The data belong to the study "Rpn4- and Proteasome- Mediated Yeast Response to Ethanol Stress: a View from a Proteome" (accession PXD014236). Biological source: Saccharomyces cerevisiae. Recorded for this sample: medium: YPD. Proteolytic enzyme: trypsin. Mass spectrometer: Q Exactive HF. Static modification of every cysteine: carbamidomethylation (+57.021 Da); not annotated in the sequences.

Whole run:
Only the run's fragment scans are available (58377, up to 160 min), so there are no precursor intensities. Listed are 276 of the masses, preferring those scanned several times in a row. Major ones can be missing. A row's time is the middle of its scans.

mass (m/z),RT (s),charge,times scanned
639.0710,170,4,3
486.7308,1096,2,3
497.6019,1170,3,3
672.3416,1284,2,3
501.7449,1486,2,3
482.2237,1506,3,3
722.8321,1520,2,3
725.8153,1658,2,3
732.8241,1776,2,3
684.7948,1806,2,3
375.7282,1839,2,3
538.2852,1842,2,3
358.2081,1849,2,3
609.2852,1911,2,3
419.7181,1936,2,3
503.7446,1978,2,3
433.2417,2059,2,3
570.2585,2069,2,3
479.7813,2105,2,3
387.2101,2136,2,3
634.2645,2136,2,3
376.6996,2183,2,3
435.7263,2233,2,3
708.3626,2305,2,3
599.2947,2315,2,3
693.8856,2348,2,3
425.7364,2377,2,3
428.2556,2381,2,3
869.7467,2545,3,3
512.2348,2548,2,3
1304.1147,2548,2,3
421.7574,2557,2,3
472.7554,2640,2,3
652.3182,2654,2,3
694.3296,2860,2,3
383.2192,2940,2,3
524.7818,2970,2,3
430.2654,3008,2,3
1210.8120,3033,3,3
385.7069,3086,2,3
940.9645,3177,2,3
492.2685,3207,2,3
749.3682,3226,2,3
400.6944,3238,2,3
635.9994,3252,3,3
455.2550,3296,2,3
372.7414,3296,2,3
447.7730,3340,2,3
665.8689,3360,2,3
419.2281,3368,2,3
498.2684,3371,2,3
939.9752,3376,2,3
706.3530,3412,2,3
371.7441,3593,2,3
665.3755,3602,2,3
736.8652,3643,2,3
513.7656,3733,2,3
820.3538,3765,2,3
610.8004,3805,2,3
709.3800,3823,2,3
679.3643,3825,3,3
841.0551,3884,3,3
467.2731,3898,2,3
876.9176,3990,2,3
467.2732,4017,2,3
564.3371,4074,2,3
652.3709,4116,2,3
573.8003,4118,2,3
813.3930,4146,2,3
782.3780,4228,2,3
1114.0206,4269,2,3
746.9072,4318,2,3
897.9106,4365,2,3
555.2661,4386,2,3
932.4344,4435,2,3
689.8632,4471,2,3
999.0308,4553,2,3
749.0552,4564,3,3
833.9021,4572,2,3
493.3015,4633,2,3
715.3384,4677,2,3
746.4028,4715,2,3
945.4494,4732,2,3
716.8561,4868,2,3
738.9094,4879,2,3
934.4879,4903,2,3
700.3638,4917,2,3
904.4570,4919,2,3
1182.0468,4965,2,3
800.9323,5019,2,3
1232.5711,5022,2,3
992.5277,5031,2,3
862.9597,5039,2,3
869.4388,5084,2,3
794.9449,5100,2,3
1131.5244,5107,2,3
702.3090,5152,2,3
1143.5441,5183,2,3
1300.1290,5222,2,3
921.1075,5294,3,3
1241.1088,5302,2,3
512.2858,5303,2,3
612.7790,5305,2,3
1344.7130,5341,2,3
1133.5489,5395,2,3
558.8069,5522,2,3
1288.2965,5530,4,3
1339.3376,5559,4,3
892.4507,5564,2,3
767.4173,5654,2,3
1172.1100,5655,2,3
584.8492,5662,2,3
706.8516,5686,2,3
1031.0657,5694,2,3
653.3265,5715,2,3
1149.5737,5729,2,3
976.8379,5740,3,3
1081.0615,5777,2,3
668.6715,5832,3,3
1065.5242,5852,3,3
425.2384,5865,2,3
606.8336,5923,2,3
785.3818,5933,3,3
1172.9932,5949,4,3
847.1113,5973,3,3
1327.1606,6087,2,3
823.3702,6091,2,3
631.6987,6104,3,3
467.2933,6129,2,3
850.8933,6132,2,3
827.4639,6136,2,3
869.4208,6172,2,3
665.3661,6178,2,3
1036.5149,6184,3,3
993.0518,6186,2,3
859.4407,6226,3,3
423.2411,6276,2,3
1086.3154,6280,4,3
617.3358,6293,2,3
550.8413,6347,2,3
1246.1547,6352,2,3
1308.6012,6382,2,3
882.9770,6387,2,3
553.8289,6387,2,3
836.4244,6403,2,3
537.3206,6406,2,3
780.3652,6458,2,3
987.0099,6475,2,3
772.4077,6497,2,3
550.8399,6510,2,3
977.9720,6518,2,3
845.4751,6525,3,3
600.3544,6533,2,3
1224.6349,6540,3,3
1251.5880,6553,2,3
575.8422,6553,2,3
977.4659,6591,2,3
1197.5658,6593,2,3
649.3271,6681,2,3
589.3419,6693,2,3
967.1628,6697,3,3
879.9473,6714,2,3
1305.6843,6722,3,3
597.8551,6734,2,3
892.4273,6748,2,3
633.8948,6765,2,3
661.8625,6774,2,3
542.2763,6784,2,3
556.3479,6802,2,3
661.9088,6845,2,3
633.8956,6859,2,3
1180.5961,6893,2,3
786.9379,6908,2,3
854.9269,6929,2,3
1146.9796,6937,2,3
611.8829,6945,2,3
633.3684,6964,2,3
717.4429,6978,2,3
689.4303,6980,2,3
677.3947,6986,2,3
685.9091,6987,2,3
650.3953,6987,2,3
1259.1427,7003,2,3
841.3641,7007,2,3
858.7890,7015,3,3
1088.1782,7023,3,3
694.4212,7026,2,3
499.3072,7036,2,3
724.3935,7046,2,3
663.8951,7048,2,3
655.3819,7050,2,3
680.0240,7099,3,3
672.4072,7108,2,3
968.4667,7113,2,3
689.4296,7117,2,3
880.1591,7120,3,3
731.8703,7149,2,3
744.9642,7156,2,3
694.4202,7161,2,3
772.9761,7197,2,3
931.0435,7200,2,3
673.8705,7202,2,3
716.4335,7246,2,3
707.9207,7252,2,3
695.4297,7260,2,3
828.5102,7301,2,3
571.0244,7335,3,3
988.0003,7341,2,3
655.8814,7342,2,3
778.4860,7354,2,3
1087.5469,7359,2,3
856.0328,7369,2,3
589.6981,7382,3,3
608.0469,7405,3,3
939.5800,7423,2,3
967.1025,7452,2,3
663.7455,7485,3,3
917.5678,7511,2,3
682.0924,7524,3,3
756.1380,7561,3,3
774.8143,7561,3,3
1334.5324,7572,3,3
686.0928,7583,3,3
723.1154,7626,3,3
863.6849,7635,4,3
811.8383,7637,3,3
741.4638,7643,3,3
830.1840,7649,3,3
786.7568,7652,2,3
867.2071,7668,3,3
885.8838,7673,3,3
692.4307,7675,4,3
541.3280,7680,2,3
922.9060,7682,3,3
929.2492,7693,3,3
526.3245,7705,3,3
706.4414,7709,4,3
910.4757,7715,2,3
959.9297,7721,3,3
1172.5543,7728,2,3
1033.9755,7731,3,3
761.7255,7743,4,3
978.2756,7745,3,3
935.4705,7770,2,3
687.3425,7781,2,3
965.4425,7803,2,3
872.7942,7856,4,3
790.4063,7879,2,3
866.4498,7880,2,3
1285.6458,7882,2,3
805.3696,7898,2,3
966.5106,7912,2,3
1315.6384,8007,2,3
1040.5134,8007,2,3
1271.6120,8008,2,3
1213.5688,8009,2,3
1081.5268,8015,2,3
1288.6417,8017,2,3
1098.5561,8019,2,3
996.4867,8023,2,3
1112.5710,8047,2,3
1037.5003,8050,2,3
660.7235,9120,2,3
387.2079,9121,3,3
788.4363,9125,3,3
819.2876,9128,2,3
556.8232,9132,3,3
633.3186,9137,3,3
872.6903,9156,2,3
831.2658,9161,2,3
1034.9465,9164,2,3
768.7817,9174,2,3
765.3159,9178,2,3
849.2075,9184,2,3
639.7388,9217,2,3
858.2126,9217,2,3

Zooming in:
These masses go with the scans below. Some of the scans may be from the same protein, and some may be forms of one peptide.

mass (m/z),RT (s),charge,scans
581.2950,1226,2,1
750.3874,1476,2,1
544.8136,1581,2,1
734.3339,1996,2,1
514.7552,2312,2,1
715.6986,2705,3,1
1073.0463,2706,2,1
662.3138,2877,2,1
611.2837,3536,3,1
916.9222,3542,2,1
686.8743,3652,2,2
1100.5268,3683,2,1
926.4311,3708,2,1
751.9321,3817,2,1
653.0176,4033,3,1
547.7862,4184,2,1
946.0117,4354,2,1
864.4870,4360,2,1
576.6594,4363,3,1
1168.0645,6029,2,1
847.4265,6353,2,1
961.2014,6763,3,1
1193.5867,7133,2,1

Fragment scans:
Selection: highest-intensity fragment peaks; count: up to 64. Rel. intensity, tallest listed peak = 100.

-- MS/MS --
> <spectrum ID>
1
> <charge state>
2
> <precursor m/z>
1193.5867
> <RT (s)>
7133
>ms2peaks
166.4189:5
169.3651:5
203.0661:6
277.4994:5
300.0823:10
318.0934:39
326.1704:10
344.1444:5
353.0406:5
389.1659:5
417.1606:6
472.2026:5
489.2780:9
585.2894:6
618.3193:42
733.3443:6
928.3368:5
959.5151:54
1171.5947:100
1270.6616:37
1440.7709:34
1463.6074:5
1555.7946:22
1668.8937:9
Call: SDDVEATLDGLVPDLLDENISR - very high
From: Actin patches distal protein 1 (APD1, P38281)
Annotated peaks:
y(4)	489.2780
y(5)	618.3193
y(6)	733.3443
y(8)	959.5151
y(10)	1171.5947
y(11)	1270.6616
y(13)	1440.7709
y(14)	1555.7946
y(15)	1668.8937
b(2)	203.0661
b(3)	318.0934
b(4)	417.1606
b(3)-H2O	300.0823
a(4)	389.1659
int(PDL)	326.1704
int(DVE)	344.1444
int(LDEN)	472.2026

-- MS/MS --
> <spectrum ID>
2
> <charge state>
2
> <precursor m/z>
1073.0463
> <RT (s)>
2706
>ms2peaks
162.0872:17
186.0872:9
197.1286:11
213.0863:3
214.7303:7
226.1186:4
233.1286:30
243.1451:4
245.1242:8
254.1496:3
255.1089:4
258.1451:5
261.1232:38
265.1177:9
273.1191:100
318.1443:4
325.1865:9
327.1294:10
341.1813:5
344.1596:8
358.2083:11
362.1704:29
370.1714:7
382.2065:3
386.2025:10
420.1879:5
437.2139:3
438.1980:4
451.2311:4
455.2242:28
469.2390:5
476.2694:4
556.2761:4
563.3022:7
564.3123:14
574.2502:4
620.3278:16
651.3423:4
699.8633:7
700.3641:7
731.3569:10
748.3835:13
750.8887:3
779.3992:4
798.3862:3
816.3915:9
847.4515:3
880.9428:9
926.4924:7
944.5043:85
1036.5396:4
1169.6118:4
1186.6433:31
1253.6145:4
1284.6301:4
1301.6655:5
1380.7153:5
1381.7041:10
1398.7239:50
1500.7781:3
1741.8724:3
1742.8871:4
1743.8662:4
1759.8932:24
Call: SGQIPYTPDNKPVQGSISEK - very high
From: Protein MMF1, mitochondrial (MMF1, P40185)
Annotated peaks:
y(4)	476.2694
y(5)	563.3022
y(6)	620.3278
y(7)	748.3835
y(8)	847.4515
y(9)	944.5043
y(11)	1186.6433
y(12)	1301.6655
y(12)^2+	651.3423
y(13)	1398.7239
y(13)^2+	699.8633
y(16)	1759.8932
b(3)	273.1191
b(4)	386.2025
y(2)-H2O	258.1451
y(7)-NH3	731.3569
y(9)-H2O	926.4924
y(11)-NH3	1169.6118
y(12)-NH3	1284.6301
y(13)-H2O	1380.7153
y(13)-NH3	1381.7041
y(16)-H2O	1741.8724
b(3)-H2O	255.1089
a(3)	245.1242
a(4)	358.2083
int(GQ)	186.0872
int(PV)	197.1286
int(PD)	213.0863
int(PY-CO)	233.1286
int(NK)	243.1451
int(PY)	261.1232
int(YT)	265.1177
int(PVQ)	325.1865
int(PDN)	327.1294
int(PYT-H2O)	344.1596
int(PYT)	362.1704
int(PVQG)	382.2065
int(PDNK)	455.2242
int(PVQGS)	469.2390
int(PYTPD)	574.2502
y(13)^2+ iso1	700.3641
y(16)-H2O iso1	1742.8871

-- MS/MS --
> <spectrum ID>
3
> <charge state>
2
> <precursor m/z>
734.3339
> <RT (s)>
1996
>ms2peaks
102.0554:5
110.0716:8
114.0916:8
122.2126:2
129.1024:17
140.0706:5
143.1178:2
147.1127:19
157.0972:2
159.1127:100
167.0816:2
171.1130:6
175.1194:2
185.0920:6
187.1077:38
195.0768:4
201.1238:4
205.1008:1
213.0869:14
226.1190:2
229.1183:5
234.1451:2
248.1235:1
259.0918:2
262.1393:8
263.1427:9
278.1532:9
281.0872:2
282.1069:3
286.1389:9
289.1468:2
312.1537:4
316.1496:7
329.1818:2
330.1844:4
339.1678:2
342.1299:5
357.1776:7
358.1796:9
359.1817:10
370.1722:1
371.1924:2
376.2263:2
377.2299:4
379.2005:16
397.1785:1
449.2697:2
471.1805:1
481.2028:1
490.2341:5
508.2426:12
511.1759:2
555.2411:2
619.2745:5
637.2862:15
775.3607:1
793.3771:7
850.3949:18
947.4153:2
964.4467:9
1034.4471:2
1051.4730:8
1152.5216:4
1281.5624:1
Call: SVETSNGGVEETMK - very high
From: Probable metalloprotease ARX1 (ARX1, Q03862)
Annotated peaks:
y(1)	147.1127
y(2)	278.1532
y(3)	379.2005
y(4)	508.2426
y(5)	637.2862
y(7)	793.3771
y(8)	850.3949
y(9)	964.4467
y(10)	1051.4730
y(11)	1152.5216
y(12)	1281.5624
b(2)	187.1077
b(3)	316.1496
y(1)-H2O	129.1024
y(4)-H2O	490.2341
y(5)-H2O	619.2745
y(7)-H2O	775.3607
y(9)-NH3	947.4153
y(10)-NH3	1034.4471
a(2)	159.1127
int(GV)	157.0972
int(VE-CO)	201.1238
int(VE)	229.1183
int(EE)	259.0918
int(GVE)	286.1389
immonium E	102.0554

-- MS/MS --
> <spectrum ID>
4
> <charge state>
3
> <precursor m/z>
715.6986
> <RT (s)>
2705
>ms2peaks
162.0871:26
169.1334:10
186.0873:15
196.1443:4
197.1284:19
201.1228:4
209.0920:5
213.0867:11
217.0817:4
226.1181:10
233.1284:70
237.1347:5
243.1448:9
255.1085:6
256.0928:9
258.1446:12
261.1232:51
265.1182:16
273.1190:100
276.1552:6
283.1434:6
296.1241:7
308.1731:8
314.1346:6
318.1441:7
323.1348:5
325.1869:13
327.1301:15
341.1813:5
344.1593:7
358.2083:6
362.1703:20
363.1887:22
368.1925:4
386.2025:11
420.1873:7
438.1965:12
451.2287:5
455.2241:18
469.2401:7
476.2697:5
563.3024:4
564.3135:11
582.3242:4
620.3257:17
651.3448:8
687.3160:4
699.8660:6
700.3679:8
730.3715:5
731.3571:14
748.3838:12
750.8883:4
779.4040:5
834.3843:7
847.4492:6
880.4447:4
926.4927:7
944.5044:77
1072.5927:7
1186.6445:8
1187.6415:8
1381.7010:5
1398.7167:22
Same neutral mass as scan 2, at another charge and at about the same time. Shared peaks include scan 2's y(6), y(7), y(8), y(9), y(11), y(12)^2+, y(13) and y(13)^2+.
Call: SGQIPYTPDNKPVQGSISEK - very high
From: Protein MMF1, mitochondrial (MMF1, P40185)
Annotated peaks:
y(2)	276.1552
y(3)	363.1887
y(4)	476.2697
y(5)	563.3024
y(6)	620.3257
y(7)	748.3838
y(8)	847.4492
y(9)	944.5044
y(10)	1072.5927
y(11)	1186.6445
y(12)^2+	651.3448
y(13)	1398.7167
y(13)^2+	699.8660
y(16)^2+	880.4447
b(3)	273.1190
b(4)	386.2025
y(2)-H2O	258.1446
y(7)-H2O	730.3715
y(7)-NH3	731.3571
y(9)-H2O	926.4927
y(13)-NH3	1381.7010
b(3)-H2O	255.1085
b(3)-NH3	256.0928
b(4)-H2O	368.1925
a(4)	358.2083
int(PV-CO)	169.1334
int(GQ)	186.0873
int(PV)	197.1284
int(SI)	201.1228
int(PD)	213.0867
int(SE)	217.0817
int(PY-CO)	233.1284
int(NK)	243.1448
int(PY)	261.1232
int(YT)	265.1182
int(TPD-H2O)	296.1241
int(TPD)	314.1346
int(PVQ)	325.1869
int(PDN)	327.1301
int(PYT-H2O)	344.1593
int(PYT)	362.1703
int(PDNK)	455.2241
int(PVQGS)	469.2401
int(PVQGSI)	582.3242
y(13)^2+ iso1	700.3679
y(11) iso1	1187.6415

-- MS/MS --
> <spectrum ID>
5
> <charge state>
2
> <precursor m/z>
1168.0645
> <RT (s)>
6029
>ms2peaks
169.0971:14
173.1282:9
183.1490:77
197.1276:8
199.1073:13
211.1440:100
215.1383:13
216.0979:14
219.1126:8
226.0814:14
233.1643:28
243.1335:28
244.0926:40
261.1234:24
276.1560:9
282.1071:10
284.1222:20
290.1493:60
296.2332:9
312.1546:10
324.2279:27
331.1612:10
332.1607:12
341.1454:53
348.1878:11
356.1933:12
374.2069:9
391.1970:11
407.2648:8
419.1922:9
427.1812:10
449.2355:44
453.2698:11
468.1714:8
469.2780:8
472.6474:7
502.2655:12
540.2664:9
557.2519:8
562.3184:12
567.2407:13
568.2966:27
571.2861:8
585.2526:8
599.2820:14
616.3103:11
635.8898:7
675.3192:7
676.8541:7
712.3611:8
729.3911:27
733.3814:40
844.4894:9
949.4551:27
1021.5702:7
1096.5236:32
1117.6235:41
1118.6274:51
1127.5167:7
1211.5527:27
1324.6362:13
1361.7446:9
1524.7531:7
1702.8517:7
Call: NEPLIEDSLLDFSEGNLTNSK - very high
From: Auxilin-like clathrin uncoating factor SWA2 (SWA2, Q06677)
Annotated peaks:
y(3)	348.1878
y(4)	449.2355
y(5)	562.3184
y(7)	733.3814
y(9)	949.4551
y(10)	1096.5236
y(11)	1211.5527
y(12)	1324.6362
y(14)	1524.7531
b(2)	244.0926
b(3)	341.1454
y(3)-NH3	331.1612
b(2)-H2O	226.0814
a(2)	216.0979
int(PLI)	324.2279
int(EPLI)	453.2698
int(PLIED)	568.2966

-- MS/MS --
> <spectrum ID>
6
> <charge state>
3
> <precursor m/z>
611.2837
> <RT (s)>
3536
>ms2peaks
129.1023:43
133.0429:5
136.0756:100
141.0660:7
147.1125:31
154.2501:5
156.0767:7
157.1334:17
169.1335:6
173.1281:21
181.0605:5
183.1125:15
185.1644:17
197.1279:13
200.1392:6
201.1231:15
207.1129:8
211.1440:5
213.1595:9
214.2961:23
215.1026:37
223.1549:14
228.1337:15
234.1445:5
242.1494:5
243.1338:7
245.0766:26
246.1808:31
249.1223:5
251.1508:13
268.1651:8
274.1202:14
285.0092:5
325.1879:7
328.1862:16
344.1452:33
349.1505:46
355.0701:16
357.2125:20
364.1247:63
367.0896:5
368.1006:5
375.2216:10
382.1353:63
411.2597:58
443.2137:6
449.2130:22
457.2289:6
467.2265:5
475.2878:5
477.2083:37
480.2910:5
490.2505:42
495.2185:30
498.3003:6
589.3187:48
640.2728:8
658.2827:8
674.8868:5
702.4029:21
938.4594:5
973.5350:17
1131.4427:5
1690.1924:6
Call: EDHLYNGDDALVDEVK - very high
From: Auxilin-like clathrin uncoating factor SWA2 (SWA2, Q06677)
Annotated peaks:
y(1)	147.1125
y(2)	246.1808
y(3)	375.2216
y(4)	490.2505
y(5)	589.3187
y(6)	702.4029
b(2)	245.0766
b(3)	382.1353
b(4)	495.2185
b(5)	658.2827
y(1)-H2O	129.1023
y(3)-H2O	357.2125
b(3)-H2O	364.1247
b(4)-H2O	477.2083
b(5)-H2O	640.2728
a(4)	467.2265
int(LV-CO)	185.1644
int(LV)	213.1595
int(VD)	215.1026
int(HL-CO)	223.1549
int(HL)	251.1508
int(LVD)	328.1862
int(VDE)	344.1452
int(VDEV)	443.2137
int(LVDE)	457.2289
immonium Y	136.0756

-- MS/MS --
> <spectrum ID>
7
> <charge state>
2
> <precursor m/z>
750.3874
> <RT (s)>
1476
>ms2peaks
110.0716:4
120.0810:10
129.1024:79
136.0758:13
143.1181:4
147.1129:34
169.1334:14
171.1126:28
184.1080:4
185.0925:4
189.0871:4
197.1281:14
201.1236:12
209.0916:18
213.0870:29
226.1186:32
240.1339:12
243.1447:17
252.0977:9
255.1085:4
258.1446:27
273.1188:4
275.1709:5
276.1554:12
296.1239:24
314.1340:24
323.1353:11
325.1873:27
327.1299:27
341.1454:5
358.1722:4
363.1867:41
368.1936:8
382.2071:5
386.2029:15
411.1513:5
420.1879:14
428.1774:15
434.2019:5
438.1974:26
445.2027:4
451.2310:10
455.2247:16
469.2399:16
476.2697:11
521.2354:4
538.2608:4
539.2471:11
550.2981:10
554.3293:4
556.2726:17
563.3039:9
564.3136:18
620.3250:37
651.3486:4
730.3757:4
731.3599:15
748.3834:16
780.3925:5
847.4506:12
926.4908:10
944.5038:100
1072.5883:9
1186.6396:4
Against scan 4, the neutral mass is about 645.31 Da lighter. Shared peaks include that scan's y(3), y(4), y(5), y(6), y(7), y(8), y(9) and y(11).
Call: TPDNKPVQGSISEK - very high
From: Protein MMF1, mitochondrial (MMF1, P40185)
Annotated peaks:
y(1)	147.1129
y(2)	276.1554
y(3)	363.1867
y(4)	476.2697
y(5)	563.3039
y(6)	620.3250
y(7)	748.3834
y(8)	847.4506
y(9)	944.5038
y(11)	1186.6396
b(3)	314.1340
b(4)	428.1774
b(5)	556.2726
b(9)^2+	469.2399
y(1)-H2O	129.1024
y(2)-H2O	258.1446
y(7)-H2O	730.3757
y(7)-NH3	731.3599
y(9)-H2O	926.4908
b(3)-H2O	296.1239
b(4)-NH3	411.1513
b(5)-H2O	538.2608
b(5)-NH3	539.2471
a(2)	171.1126
int(PV-CO)	169.1334
int(PD-CO)	185.0925
int(PV)	197.1281
int(SI)	201.1236
int(PD)	213.0870
int(NK)	243.1447
int(QGS-H2O)	255.1085
int(QGS)	273.1188
int(PVQ)	325.1873
int(PDN)	327.1299
int(DNK)	358.1722
int(PVQG)	382.2071
int(QGSI)	386.2029
int(PDNK)	455.2247
int(PDNKPV)	651.3486

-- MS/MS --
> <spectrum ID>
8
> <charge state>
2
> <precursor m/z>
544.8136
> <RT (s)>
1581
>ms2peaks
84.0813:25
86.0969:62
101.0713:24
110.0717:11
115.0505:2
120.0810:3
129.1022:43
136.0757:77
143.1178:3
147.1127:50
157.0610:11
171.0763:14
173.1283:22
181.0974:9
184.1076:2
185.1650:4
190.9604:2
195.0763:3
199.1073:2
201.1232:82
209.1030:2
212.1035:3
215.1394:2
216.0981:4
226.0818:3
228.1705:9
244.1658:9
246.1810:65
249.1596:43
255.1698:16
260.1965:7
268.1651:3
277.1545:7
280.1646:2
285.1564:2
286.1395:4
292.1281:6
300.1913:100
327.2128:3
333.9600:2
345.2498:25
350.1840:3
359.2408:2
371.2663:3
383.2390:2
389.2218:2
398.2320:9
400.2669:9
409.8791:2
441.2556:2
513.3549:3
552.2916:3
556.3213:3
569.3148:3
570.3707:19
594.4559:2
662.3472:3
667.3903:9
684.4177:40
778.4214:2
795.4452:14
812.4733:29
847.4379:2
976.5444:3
Call: LYQNGIRPK - very high
From: Ran GTPase-activating protein 1 (RNA1, P11745)
Annotated peaks:
y(1)	147.1127
y(2)	244.1658
y(3)	400.2669
y(4)	513.3549
y(5)	570.3707
y(6)	684.4177
y(7)	812.4733
b(2)	277.1545
y(1)-H2O	129.1022
y(3)-NH3	383.2390
y(6)-NH3	667.3903
y(7)-NH3	795.4452
a(2)	249.1596
int(NGI)	285.1564
int(YQ)	292.1281
int(GIR)	327.2128
int(NGIR)	441.2556
immonium K-NH3	84.0813
immonium L/I	86.0969
immonium Q	101.0713
immonium Y	136.0757

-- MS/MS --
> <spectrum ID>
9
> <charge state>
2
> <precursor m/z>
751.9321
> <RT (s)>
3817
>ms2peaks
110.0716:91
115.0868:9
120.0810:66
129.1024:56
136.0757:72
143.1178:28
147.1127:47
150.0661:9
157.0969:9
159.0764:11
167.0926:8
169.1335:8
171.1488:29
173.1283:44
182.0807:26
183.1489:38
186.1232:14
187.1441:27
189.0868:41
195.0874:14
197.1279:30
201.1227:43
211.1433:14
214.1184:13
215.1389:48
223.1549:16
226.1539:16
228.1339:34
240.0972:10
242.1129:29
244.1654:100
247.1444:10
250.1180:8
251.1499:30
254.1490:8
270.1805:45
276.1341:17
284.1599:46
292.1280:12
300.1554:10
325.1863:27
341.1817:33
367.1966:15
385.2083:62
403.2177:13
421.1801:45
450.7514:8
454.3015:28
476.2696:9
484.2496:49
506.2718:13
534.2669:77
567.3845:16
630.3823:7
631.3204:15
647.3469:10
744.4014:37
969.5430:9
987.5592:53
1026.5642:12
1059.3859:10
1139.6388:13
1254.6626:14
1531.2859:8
Call: STLTLPGHELPLPK - very high
From: Probable metalloprotease ARX1 (ARX1, Q03862)
Annotated peaks:
y(1)	147.1127
y(2)	244.1654
y(4)	454.3015
y(5)	567.3845
y(9)	987.5592
b(2)	189.0868
b(4)	403.2177
y(1)-H2O	129.1024
y(2)-H2O	226.1539
y(9)-H2O	969.5430
b(3)-H2O	284.1599
b(4)-H2O	385.2083
int(PGHE)	421.1801
int(PGHEL)	534.2669
int(PGHELP)	631.3204
immonium H	110.0716

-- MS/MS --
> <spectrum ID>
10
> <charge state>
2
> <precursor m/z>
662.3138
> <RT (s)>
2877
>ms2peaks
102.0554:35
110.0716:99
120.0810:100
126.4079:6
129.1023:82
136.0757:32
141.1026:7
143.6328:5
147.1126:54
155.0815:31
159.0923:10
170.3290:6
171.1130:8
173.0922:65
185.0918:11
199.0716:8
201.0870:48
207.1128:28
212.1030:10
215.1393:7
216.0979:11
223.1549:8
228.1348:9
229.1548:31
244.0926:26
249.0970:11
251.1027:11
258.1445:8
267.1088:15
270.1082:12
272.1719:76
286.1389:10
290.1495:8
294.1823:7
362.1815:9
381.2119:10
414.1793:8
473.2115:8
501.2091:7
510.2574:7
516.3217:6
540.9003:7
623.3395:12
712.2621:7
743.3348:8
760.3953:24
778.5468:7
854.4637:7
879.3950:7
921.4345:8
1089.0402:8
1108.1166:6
Call: AESFEHLESFK - very high
From: Auxilin-like clathrin uncoating factor SWA2 (SWA2, Q06677)
Annotated peaks:
y(1)	147.1126
y(2)	294.1823
y(3)	381.2119
y(4)	510.2574
y(5)	623.3395
y(6)	760.3953
b(2)	201.0870
y(1)-H2O	129.1023
b(3)-H2O	270.1082
a(2)	173.0922
int(EH-H2O)	249.0970
int(EH)	267.1088
int(FEH)	414.1793
int(SFEH)	501.2091
immonium E	102.0554
immonium H	110.0716
immonium F	120.0810

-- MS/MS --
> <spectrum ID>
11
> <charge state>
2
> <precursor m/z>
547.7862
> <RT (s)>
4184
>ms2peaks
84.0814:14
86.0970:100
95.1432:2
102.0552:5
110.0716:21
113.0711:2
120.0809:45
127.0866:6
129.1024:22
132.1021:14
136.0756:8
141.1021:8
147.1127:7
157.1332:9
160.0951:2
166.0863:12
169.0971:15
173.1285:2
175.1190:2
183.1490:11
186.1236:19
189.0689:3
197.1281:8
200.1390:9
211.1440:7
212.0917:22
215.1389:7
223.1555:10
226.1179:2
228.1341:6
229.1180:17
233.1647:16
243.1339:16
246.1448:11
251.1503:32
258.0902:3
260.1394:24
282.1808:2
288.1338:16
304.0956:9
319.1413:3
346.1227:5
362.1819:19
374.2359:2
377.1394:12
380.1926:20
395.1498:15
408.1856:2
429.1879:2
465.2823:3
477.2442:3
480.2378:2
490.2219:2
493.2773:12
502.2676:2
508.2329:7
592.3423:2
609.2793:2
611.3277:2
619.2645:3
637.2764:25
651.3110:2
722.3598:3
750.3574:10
Call: CPHLEIVNL - very high
From: Ran GTPase-activating protein 1 (RNA1, P11745)
Annotated peaks:
y(1)	132.1021
y(2)	246.1448
b(2)	258.0902
b(3)	395.1498
b(4)	508.2329
b(5)	637.2764
b(5)^2+	319.1413
b(6)	750.3574
y(2)-H2O	228.1341
y(2)-NH3	229.1180
b(3)-H2O	377.1394
b(4)-H2O	490.2219
b(5)-H2O	619.2645
a(4)	480.2378
a(5)	609.2793
a(6)	722.3598
int(HLE-H2O)	362.1819
int(HLE)	380.1926
int(PHLE)	477.2442
int(HLEI)	493.2773
immonium L/I	86.0970
immonium E	102.0552
immonium H	110.0716

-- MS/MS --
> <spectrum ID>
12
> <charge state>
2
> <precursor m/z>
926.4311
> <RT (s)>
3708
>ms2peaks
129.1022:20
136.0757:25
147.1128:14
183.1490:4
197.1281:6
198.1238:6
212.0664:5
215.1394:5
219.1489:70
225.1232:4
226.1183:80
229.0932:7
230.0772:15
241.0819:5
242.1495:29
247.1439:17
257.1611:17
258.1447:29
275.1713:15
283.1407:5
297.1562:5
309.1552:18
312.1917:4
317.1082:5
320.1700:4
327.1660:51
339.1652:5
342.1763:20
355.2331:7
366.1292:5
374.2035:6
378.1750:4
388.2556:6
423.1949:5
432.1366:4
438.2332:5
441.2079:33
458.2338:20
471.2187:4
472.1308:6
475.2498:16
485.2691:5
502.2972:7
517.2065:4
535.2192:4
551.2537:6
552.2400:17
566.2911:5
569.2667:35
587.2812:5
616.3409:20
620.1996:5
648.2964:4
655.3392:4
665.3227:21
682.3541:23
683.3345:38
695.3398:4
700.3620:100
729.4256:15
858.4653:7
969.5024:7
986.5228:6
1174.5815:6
Call: FVSDNDGMQELNNIQK - very high
From: Peroxisomal membrane protein PEX14 (PEX14, P53112)
Annotated peaks:
y(1)	147.1128
y(2)	275.1713
y(3)	388.2556
y(4)	502.2972
y(5)	616.3409
y(6)	729.4256
y(7)	858.4653
y(8)	986.5228
y(10)	1174.5815
b(2)	247.1439
y(1)-H2O	129.1022
y(2)-H2O	257.1611
y(2)-NH3	258.1447
y(4)-NH3	485.2691
y(8)-NH3	969.5024
a(2)	219.1489
int(SDN)	317.1082
int(LNN)	342.1763
int(SDND)	432.1366
int(ELNN)	471.2187

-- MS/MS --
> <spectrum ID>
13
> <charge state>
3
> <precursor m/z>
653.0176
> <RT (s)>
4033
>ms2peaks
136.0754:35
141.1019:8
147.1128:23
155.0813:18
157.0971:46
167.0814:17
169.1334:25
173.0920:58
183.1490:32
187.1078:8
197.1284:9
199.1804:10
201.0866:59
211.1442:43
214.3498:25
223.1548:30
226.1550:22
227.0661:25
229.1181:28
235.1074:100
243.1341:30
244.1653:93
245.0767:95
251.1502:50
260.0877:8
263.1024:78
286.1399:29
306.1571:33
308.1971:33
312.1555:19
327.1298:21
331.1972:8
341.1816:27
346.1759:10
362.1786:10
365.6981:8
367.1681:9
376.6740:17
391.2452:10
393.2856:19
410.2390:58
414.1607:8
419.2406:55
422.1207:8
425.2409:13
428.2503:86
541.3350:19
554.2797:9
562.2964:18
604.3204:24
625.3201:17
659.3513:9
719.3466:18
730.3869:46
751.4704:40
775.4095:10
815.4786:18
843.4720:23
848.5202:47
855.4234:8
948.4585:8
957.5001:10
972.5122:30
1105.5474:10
Call: SPNDSLHSISAPPLIPSPK - high
From: Auxilin-like clathrin uncoating factor SWA2 (SWA2, Q06677)
Annotated peaks:
y(1)	147.1128
y(2)	244.1653
y(3)	331.1972
y(4)	428.2503
y(5)	541.3350
y(7)	751.4704
y(8)	848.5202
b(4)	414.1607
y(2)-H2O	226.1550
y(4)-H2O	410.2390
b(2)-H2O	167.0814
b(7)-H2O^2+	367.1681
a(2)	157.0971
int(PPL)	308.1971
int(PND)	327.1298

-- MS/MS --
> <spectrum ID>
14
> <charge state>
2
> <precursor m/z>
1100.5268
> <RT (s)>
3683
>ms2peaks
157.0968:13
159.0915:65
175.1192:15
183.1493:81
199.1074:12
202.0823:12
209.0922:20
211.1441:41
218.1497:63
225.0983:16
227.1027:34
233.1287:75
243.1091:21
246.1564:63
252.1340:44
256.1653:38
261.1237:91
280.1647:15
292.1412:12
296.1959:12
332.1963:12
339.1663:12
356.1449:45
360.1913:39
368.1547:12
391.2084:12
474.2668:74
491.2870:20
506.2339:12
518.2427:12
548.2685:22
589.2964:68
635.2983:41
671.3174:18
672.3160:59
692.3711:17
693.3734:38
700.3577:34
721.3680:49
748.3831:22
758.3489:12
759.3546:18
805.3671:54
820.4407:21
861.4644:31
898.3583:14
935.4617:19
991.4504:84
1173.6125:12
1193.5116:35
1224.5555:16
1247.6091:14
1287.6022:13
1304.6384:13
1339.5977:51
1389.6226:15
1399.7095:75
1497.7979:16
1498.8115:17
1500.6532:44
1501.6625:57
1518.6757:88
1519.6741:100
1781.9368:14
Call: GVVWTESHQEADLLSNTDAK - very high
From: Probable metalloprotease ARX1 (ARX1, Q03862)
Annotated peaks:
y(2)	218.1497
y(5)	548.2685
y(6)	635.2983
y(7)	748.3831
y(8)	861.4644
y(12)	1304.6384
b(2)	157.0968
b(3)	256.1653
b(7)	759.3546
b(11)	1224.5555
b(12)	1339.5977
y(12)-NH3	1287.6022
immonium W	159.0915

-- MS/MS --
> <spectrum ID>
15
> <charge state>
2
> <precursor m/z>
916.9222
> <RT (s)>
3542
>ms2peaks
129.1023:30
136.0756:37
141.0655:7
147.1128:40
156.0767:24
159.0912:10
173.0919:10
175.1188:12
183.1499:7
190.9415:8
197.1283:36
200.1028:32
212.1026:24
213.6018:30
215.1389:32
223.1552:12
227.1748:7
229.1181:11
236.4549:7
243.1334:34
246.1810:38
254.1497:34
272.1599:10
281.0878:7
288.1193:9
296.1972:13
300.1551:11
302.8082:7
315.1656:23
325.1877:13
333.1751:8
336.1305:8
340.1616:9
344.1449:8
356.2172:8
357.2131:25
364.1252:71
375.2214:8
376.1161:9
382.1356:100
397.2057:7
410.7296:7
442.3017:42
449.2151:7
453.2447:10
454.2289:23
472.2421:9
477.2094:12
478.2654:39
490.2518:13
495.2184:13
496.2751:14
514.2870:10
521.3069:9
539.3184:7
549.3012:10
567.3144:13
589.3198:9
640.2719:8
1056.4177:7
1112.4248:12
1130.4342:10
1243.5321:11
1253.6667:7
Call: EDHLYNGDDALVDEVK isolated at M+1 - very high
From: Auxilin-like clathrin uncoating factor SWA2 (SWA2, Q06677)
Annotated peaks:
y(1)	147.1128
y(2)	246.1810
y(3)	375.2214
y(4)	490.2518
y(5)	589.3198
b(3)	382.1356
b(4)	495.2184
b(10)	1130.4342
b(11)	1243.5321
y(1)-H2O	129.1023
y(3)-H2O	357.2131
y(4)-H2O	472.2421
b(3)-H2O	364.1252
b(4)-H2O	477.2094
b(5)-H2O	640.2719
b(10)-H2O	1112.4248
int(DAL)	300.1551
int(VDE)	344.1449
immonium Y	136.0756

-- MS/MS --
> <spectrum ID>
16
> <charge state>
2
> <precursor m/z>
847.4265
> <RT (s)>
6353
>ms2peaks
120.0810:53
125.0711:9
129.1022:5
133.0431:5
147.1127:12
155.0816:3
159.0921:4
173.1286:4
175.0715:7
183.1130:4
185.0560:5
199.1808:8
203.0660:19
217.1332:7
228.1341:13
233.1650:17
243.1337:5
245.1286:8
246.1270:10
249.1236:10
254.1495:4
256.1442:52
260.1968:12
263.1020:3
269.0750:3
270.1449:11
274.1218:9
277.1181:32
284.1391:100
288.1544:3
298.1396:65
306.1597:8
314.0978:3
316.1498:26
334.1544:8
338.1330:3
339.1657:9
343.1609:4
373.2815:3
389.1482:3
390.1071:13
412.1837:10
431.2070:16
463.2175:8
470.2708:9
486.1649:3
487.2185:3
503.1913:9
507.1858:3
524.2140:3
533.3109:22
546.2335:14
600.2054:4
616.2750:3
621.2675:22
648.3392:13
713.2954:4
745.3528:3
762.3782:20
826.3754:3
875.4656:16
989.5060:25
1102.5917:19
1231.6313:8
Call: DSLFELNLNDCLLK - very high
From: Ran GTPase-activating protein 1 (RNA1, P11745)
Annotated peaks:
y(1)	147.1127
y(2)	260.1968
y(3)	373.2815
y(4)	533.3109
y(5)	648.3392
y(6)	762.3782
y(7)	875.4656
y(8)	989.5060
y(9)	1102.5917
y(10)	1231.6313
b(2)	203.0660
b(3)	316.1498
b(4)	463.2175
y(1)-H2O	129.1022
y(6)-NH3	745.3528
b(2)-H2O	185.0560
b(3)-H2O	298.1396
a(2)	175.0715
a(3)	288.1544
int(LN)	228.1341
int(EL)	243.1337
int(CL-CO)	246.1270
int(FE-CO)	249.1236
int(CL)	274.1218
int(FE)	277.1181
int(LND)	343.1609
int(DCL)	389.1482
int(NDC)	390.1071
int(LNDC)	503.1913
immonium F	120.0810
immonium C(cam)	133.0431

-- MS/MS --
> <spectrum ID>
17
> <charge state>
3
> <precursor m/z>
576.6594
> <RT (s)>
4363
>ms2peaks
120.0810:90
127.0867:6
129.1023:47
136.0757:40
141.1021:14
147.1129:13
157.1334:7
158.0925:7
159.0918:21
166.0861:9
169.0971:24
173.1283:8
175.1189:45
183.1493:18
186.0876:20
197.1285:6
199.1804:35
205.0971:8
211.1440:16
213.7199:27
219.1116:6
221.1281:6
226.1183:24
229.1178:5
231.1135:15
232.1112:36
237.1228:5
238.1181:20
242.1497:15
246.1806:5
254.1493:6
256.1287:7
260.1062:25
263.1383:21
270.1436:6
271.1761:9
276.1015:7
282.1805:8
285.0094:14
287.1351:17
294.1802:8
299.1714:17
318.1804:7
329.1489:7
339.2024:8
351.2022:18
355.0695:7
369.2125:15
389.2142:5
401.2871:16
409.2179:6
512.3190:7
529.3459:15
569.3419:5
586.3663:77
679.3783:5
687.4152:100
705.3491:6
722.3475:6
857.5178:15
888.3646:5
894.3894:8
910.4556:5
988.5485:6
Call: LPASLGGTSSGITGQLIR - very high
From: Probable metalloprotease ARX1 (ARX1, Q03862)
Annotated peaks:
y(1)	175.1189
y(3)	401.2871
y(4)	529.3459
y(5)	586.3663
y(6)	687.4152
y(8)	857.5178
b(2)	211.1440
b(3)	282.1805
b(4)	369.2125
y(1)-NH3	158.0925
y(2)-NH3	271.1761
y(4)-NH3	512.3190
y(5)-NH3	569.3419
b(4)-H2O	351.2022
b(8)-H2O	679.3783
b(11)-H2O	910.4556
a(2)	183.1493
int(PAS-H2O)	238.1181
int(PAS)	256.1287
int(TGQ)	287.1351
int(GQL)	299.1714

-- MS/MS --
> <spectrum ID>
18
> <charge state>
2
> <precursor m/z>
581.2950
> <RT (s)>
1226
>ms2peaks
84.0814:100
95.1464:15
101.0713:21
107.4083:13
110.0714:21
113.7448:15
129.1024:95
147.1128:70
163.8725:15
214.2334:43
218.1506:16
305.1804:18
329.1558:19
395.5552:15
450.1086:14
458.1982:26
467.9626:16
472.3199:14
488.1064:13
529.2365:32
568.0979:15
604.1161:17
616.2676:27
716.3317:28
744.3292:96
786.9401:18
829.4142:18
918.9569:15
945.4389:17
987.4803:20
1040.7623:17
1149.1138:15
Call: RGDEASQLSAK - very high
From: Actin patches distal protein 1 (APD1, P38281)
Annotated peaks:
y(1)	147.1128
y(2)	218.1506
y(3)	305.1804
b(3)	329.1558
b(4)	458.1982
b(5)	529.2365
b(6)	616.2676
b(7)	744.3292
y(1)-H2O	129.1024
y(10)-H2O	987.4803
a(7)	716.3317
immonium K-NH3	84.0814
immonium Q	101.0713

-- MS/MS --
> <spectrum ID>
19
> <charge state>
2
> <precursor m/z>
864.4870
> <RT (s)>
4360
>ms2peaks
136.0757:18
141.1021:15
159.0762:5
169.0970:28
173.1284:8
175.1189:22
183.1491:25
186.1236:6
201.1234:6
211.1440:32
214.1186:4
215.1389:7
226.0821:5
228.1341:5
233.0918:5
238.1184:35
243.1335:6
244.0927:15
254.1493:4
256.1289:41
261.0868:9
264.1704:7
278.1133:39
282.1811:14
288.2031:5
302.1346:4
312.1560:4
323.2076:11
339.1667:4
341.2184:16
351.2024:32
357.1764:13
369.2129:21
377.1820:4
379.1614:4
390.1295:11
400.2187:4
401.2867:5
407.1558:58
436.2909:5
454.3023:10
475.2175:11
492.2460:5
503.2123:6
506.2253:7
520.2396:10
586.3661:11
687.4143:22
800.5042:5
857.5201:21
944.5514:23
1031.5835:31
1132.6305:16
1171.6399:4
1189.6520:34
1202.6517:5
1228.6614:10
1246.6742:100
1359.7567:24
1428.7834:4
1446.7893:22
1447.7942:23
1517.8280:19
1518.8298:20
The same neutral mass as scan 17, at another charge and at about the same time. The peaks in common include that scan's b(2), b(3), b(4), y(1), y(3), y(5), y(6) and y(8).
Call: LPASLGGTSSGITGQLIR - very high
From: Probable metalloprotease ARX1 (ARX1, Q03862)
Annotated peaks:
y(1)	175.1189
y(2)	288.2031
y(3)	401.2867
y(5)	586.3661
y(6)	687.4143
y(7)	800.5042
y(8)	857.5201
y(9)	944.5514
y(10)	1031.5835
y(11)	1132.6305
y(12)	1189.6520
y(13)	1246.6742
y(14)	1359.7567
y(15)	1446.7893
y(16)	1517.8280
b(2)	211.1440
b(3)	282.1811
b(4)	369.2129
y(12)-H2O	1171.6399
y(13)-H2O	1228.6614
y(15)-H2O	1428.7834
b(3)-H2O	264.1704
b(4)-H2O	351.2024
a(2)	183.1491
a(4)	341.2184
int(PA-CO)	141.1021
int(AS)	159.0762
int(PA)	169.0970
int(SL-CO)	173.1284
int(SL)	201.1234
int(IT)	215.1389
int(LGG)	228.1341
int(PAS-H2O)	238.1184
int(PAS)	256.1289
int(ITGQ)	400.2187
y(15) iso1	1447.7942
y(16) iso1	1518.8298

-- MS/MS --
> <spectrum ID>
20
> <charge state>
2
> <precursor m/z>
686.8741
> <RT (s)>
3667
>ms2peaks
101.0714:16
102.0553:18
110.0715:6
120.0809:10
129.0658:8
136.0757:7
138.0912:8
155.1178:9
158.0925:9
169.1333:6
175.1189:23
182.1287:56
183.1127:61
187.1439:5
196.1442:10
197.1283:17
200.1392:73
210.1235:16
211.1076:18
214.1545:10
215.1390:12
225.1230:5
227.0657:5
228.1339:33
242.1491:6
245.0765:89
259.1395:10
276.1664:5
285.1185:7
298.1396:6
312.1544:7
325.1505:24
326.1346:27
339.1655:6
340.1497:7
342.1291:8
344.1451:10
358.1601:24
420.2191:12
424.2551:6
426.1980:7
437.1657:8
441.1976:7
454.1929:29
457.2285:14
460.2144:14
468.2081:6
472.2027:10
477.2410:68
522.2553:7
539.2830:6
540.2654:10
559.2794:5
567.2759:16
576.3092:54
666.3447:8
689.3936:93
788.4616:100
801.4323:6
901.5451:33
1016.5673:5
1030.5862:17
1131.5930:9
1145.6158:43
Call: no reliable match

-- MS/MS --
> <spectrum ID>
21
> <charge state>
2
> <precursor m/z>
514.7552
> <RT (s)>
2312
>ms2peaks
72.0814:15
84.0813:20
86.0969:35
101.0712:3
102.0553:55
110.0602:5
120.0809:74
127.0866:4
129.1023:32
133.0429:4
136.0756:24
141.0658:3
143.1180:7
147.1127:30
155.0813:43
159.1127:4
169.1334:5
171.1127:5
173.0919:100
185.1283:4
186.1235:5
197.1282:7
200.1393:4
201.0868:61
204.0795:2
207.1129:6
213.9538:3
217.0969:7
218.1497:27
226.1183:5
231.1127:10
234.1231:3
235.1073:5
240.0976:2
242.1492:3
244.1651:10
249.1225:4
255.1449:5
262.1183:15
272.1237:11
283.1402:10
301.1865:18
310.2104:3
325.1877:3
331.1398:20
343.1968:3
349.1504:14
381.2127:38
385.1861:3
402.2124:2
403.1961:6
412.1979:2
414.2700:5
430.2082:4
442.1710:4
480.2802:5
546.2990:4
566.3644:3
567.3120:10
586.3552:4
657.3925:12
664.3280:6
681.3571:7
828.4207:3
Call: AEFNSVYAK - very high
From: Protein MMF1, mitochondrial (MMF1, P40185) (or a close relative)
Annotated peaks:
y(1)	147.1127
y(2)	218.1497
y(3)	381.2127
y(4)	480.2802
y(5)	567.3120
y(6)	681.3571
y(7)	828.4207
b(2)	201.0868
y(1)-H2O	129.1023
y(2)-H2O	200.1393
y(6)-NH3	664.3280
a(2)	173.0919
int(YA-CO)	207.1129
int(FN-CO)	234.1231
int(YA)	235.1073
int(FN)	262.1183
int(FNS-H2O)	331.1398
int(FNS)	349.1504
immonium V	72.0814
immonium K-NH3	84.0813
immonium E	102.0553
immonium F	120.0809
immonium Y	136.0756

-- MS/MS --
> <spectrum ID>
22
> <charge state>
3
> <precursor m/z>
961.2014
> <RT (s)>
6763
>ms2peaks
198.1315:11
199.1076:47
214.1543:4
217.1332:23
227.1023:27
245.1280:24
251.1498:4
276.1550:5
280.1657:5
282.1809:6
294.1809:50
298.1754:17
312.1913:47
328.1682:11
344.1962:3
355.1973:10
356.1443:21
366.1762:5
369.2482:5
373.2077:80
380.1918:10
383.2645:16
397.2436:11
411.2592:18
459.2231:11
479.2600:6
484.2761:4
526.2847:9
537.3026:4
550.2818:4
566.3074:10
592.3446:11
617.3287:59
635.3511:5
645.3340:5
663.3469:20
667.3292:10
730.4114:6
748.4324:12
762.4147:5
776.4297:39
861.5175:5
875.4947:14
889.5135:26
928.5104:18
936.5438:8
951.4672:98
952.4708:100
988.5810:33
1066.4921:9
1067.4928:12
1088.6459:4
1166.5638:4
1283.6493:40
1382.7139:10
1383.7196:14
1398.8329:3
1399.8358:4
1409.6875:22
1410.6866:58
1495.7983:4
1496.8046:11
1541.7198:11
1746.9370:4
Call: VTPTIVPSIVEHLIVPEEPTLPFPEK - high
From: Actin patches distal protein 1 (APD1, P38281)
Annotated peaks:
y(2)	276.1550
y(3)	373.2077
y(5)	617.3287
y(6)	730.4114
y(8)	928.5104
y(11)	1283.6493
y(12)	1382.7139
y(13)	1495.7983
b(3)	298.1754
y(3)-H2O	355.1973
b(3)-H2O	280.1657
int(PTI-H2O)	294.1809
int(PTI)	312.1913
int(PEE)	356.1443
int(VEH)	366.1762
int(EHL)	380.1918
int(IVPS)	397.2436
int(PTIV)	411.2592
int(IVEH)	479.2600
int(PSIVE)	526.2847
int(PSIVEH)	663.3469
int(PEEPTL)	667.3292
y(12) iso1	1383.7196

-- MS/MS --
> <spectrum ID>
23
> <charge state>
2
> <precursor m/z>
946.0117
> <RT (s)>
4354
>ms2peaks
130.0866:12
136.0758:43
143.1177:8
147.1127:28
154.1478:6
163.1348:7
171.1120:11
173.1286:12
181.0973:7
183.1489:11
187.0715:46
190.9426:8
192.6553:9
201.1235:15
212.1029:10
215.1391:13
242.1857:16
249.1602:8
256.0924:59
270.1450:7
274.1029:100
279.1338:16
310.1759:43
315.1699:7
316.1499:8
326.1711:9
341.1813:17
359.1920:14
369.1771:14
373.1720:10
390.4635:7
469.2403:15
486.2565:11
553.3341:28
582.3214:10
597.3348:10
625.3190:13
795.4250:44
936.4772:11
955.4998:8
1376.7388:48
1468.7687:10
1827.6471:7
Call: ADSLKPNGSLIGLSDIYK - high
From: Fe-S cluster assembly protein DRE2 (DRE2, P36152)
Annotated peaks:
y(1)	147.1127
y(2)	310.1759
y(5)	625.3190
y(7)	795.4250
y(13)	1376.7388
b(2)	187.0715
b(3)	274.1029
b(15)	1468.7687
y(1)-NH3	130.0866
b(3)-H2O	256.0924
b(4)-H2O	369.1771
int(IG-CO)	143.1177
int(IG)	171.1120
int(SL-CO)	173.1286
int(SL)	201.1235
int(PN)	212.1029
int(LK)	242.1857
int(DSL)	316.1499
int(GLSD)	373.1720
int(PNGSL)	469.2403
int(PNGSLI)	582.3214
immonium Y	136.0758

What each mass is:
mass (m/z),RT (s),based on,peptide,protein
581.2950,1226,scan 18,RGDEASQLSAK,APD1
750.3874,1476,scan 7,TPDNKPVQGSISEK,MMF1
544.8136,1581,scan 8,LYQNGIRPK,RNA1
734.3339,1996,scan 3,SVETSNGGVEETMK,ARX1
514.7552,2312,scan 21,AEFNSVYAK,MMF1 (or a close relative)
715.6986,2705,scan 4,SGQIPYTPDNKPVQGSISEK,MMF1
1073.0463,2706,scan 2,SGQIPYTPDNKPVQGSISEK,MMF1
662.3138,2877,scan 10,AESFEHLESFK,SWA2
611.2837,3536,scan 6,EDHLYNGDDALVDEVK,SWA2
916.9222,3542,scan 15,EDHLYNGDDALVDEVK isolated at M+1,SWA2
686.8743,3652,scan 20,unassigned,-
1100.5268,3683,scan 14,GVVWTESHQEADLLSNTDAK,ARX1
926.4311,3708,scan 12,FVSDNDGMQELNNIQK,PEX14
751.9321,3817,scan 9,STLTLPGHELPLPK,ARX1
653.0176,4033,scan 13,SPNDSLHSISAPPLIPSPK,SWA2
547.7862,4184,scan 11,CPHLEIVNL,RNA1
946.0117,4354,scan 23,ADSLKPNGSLIGLSDIYK,DRE2
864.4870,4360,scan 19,LPASLGGTSSGITGQLIR,ARX1
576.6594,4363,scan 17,LPASLGGTSSGITGQLIR,ARX1
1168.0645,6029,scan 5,NEPLIEDSLLDFSEGNLTNSK,SWA2
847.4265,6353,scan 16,DSLFELNLNDCLLK,RNA1
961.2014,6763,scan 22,VTPTIVPSIVEHLIVPEEPTLPFPEK,APD1
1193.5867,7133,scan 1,SDDVEATLDGLVPDLLDENISR,APD1

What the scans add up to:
- Scans 1, 18 and 22: 3 peptides of Actin patches distal protein 1 (APD1, P38281). These scans cover residues 11-21, 164-185 and 281-306 of its 316 residues.
- Scans 2, 4, 7 and 21: 3 peptides of Protein MMF1, mitochondrial (MMF1, P40185). These scans cover residues 49-68 and 104-112 of its 145 residues. 1 of the peptides could also come from a close relative.
- Scans 3, 9, 14, 17 and 19: 4 peptides of Probable metalloprotease ARX1 (ARX1, Q03862). These scans cover residues 207-224, 266-285, 464-477 and 579-592 of its 593 residues.
- Scans 5, 6, 10, 13 and 15: 4 peptides of Auxilin-like clathrin uncoating factor SWA2 (SWA2, Q06677). These scans cover residues 48-66, 128-143, 326-346 and 474-484 of its 668 residues.
- Scans 8, 11 and 16: 3 peptides of Ran GTPase-activating protein 1 (RNA1, P11745). These scans cover residues 107-115, 209-217 and 260-273 of its 407 residues.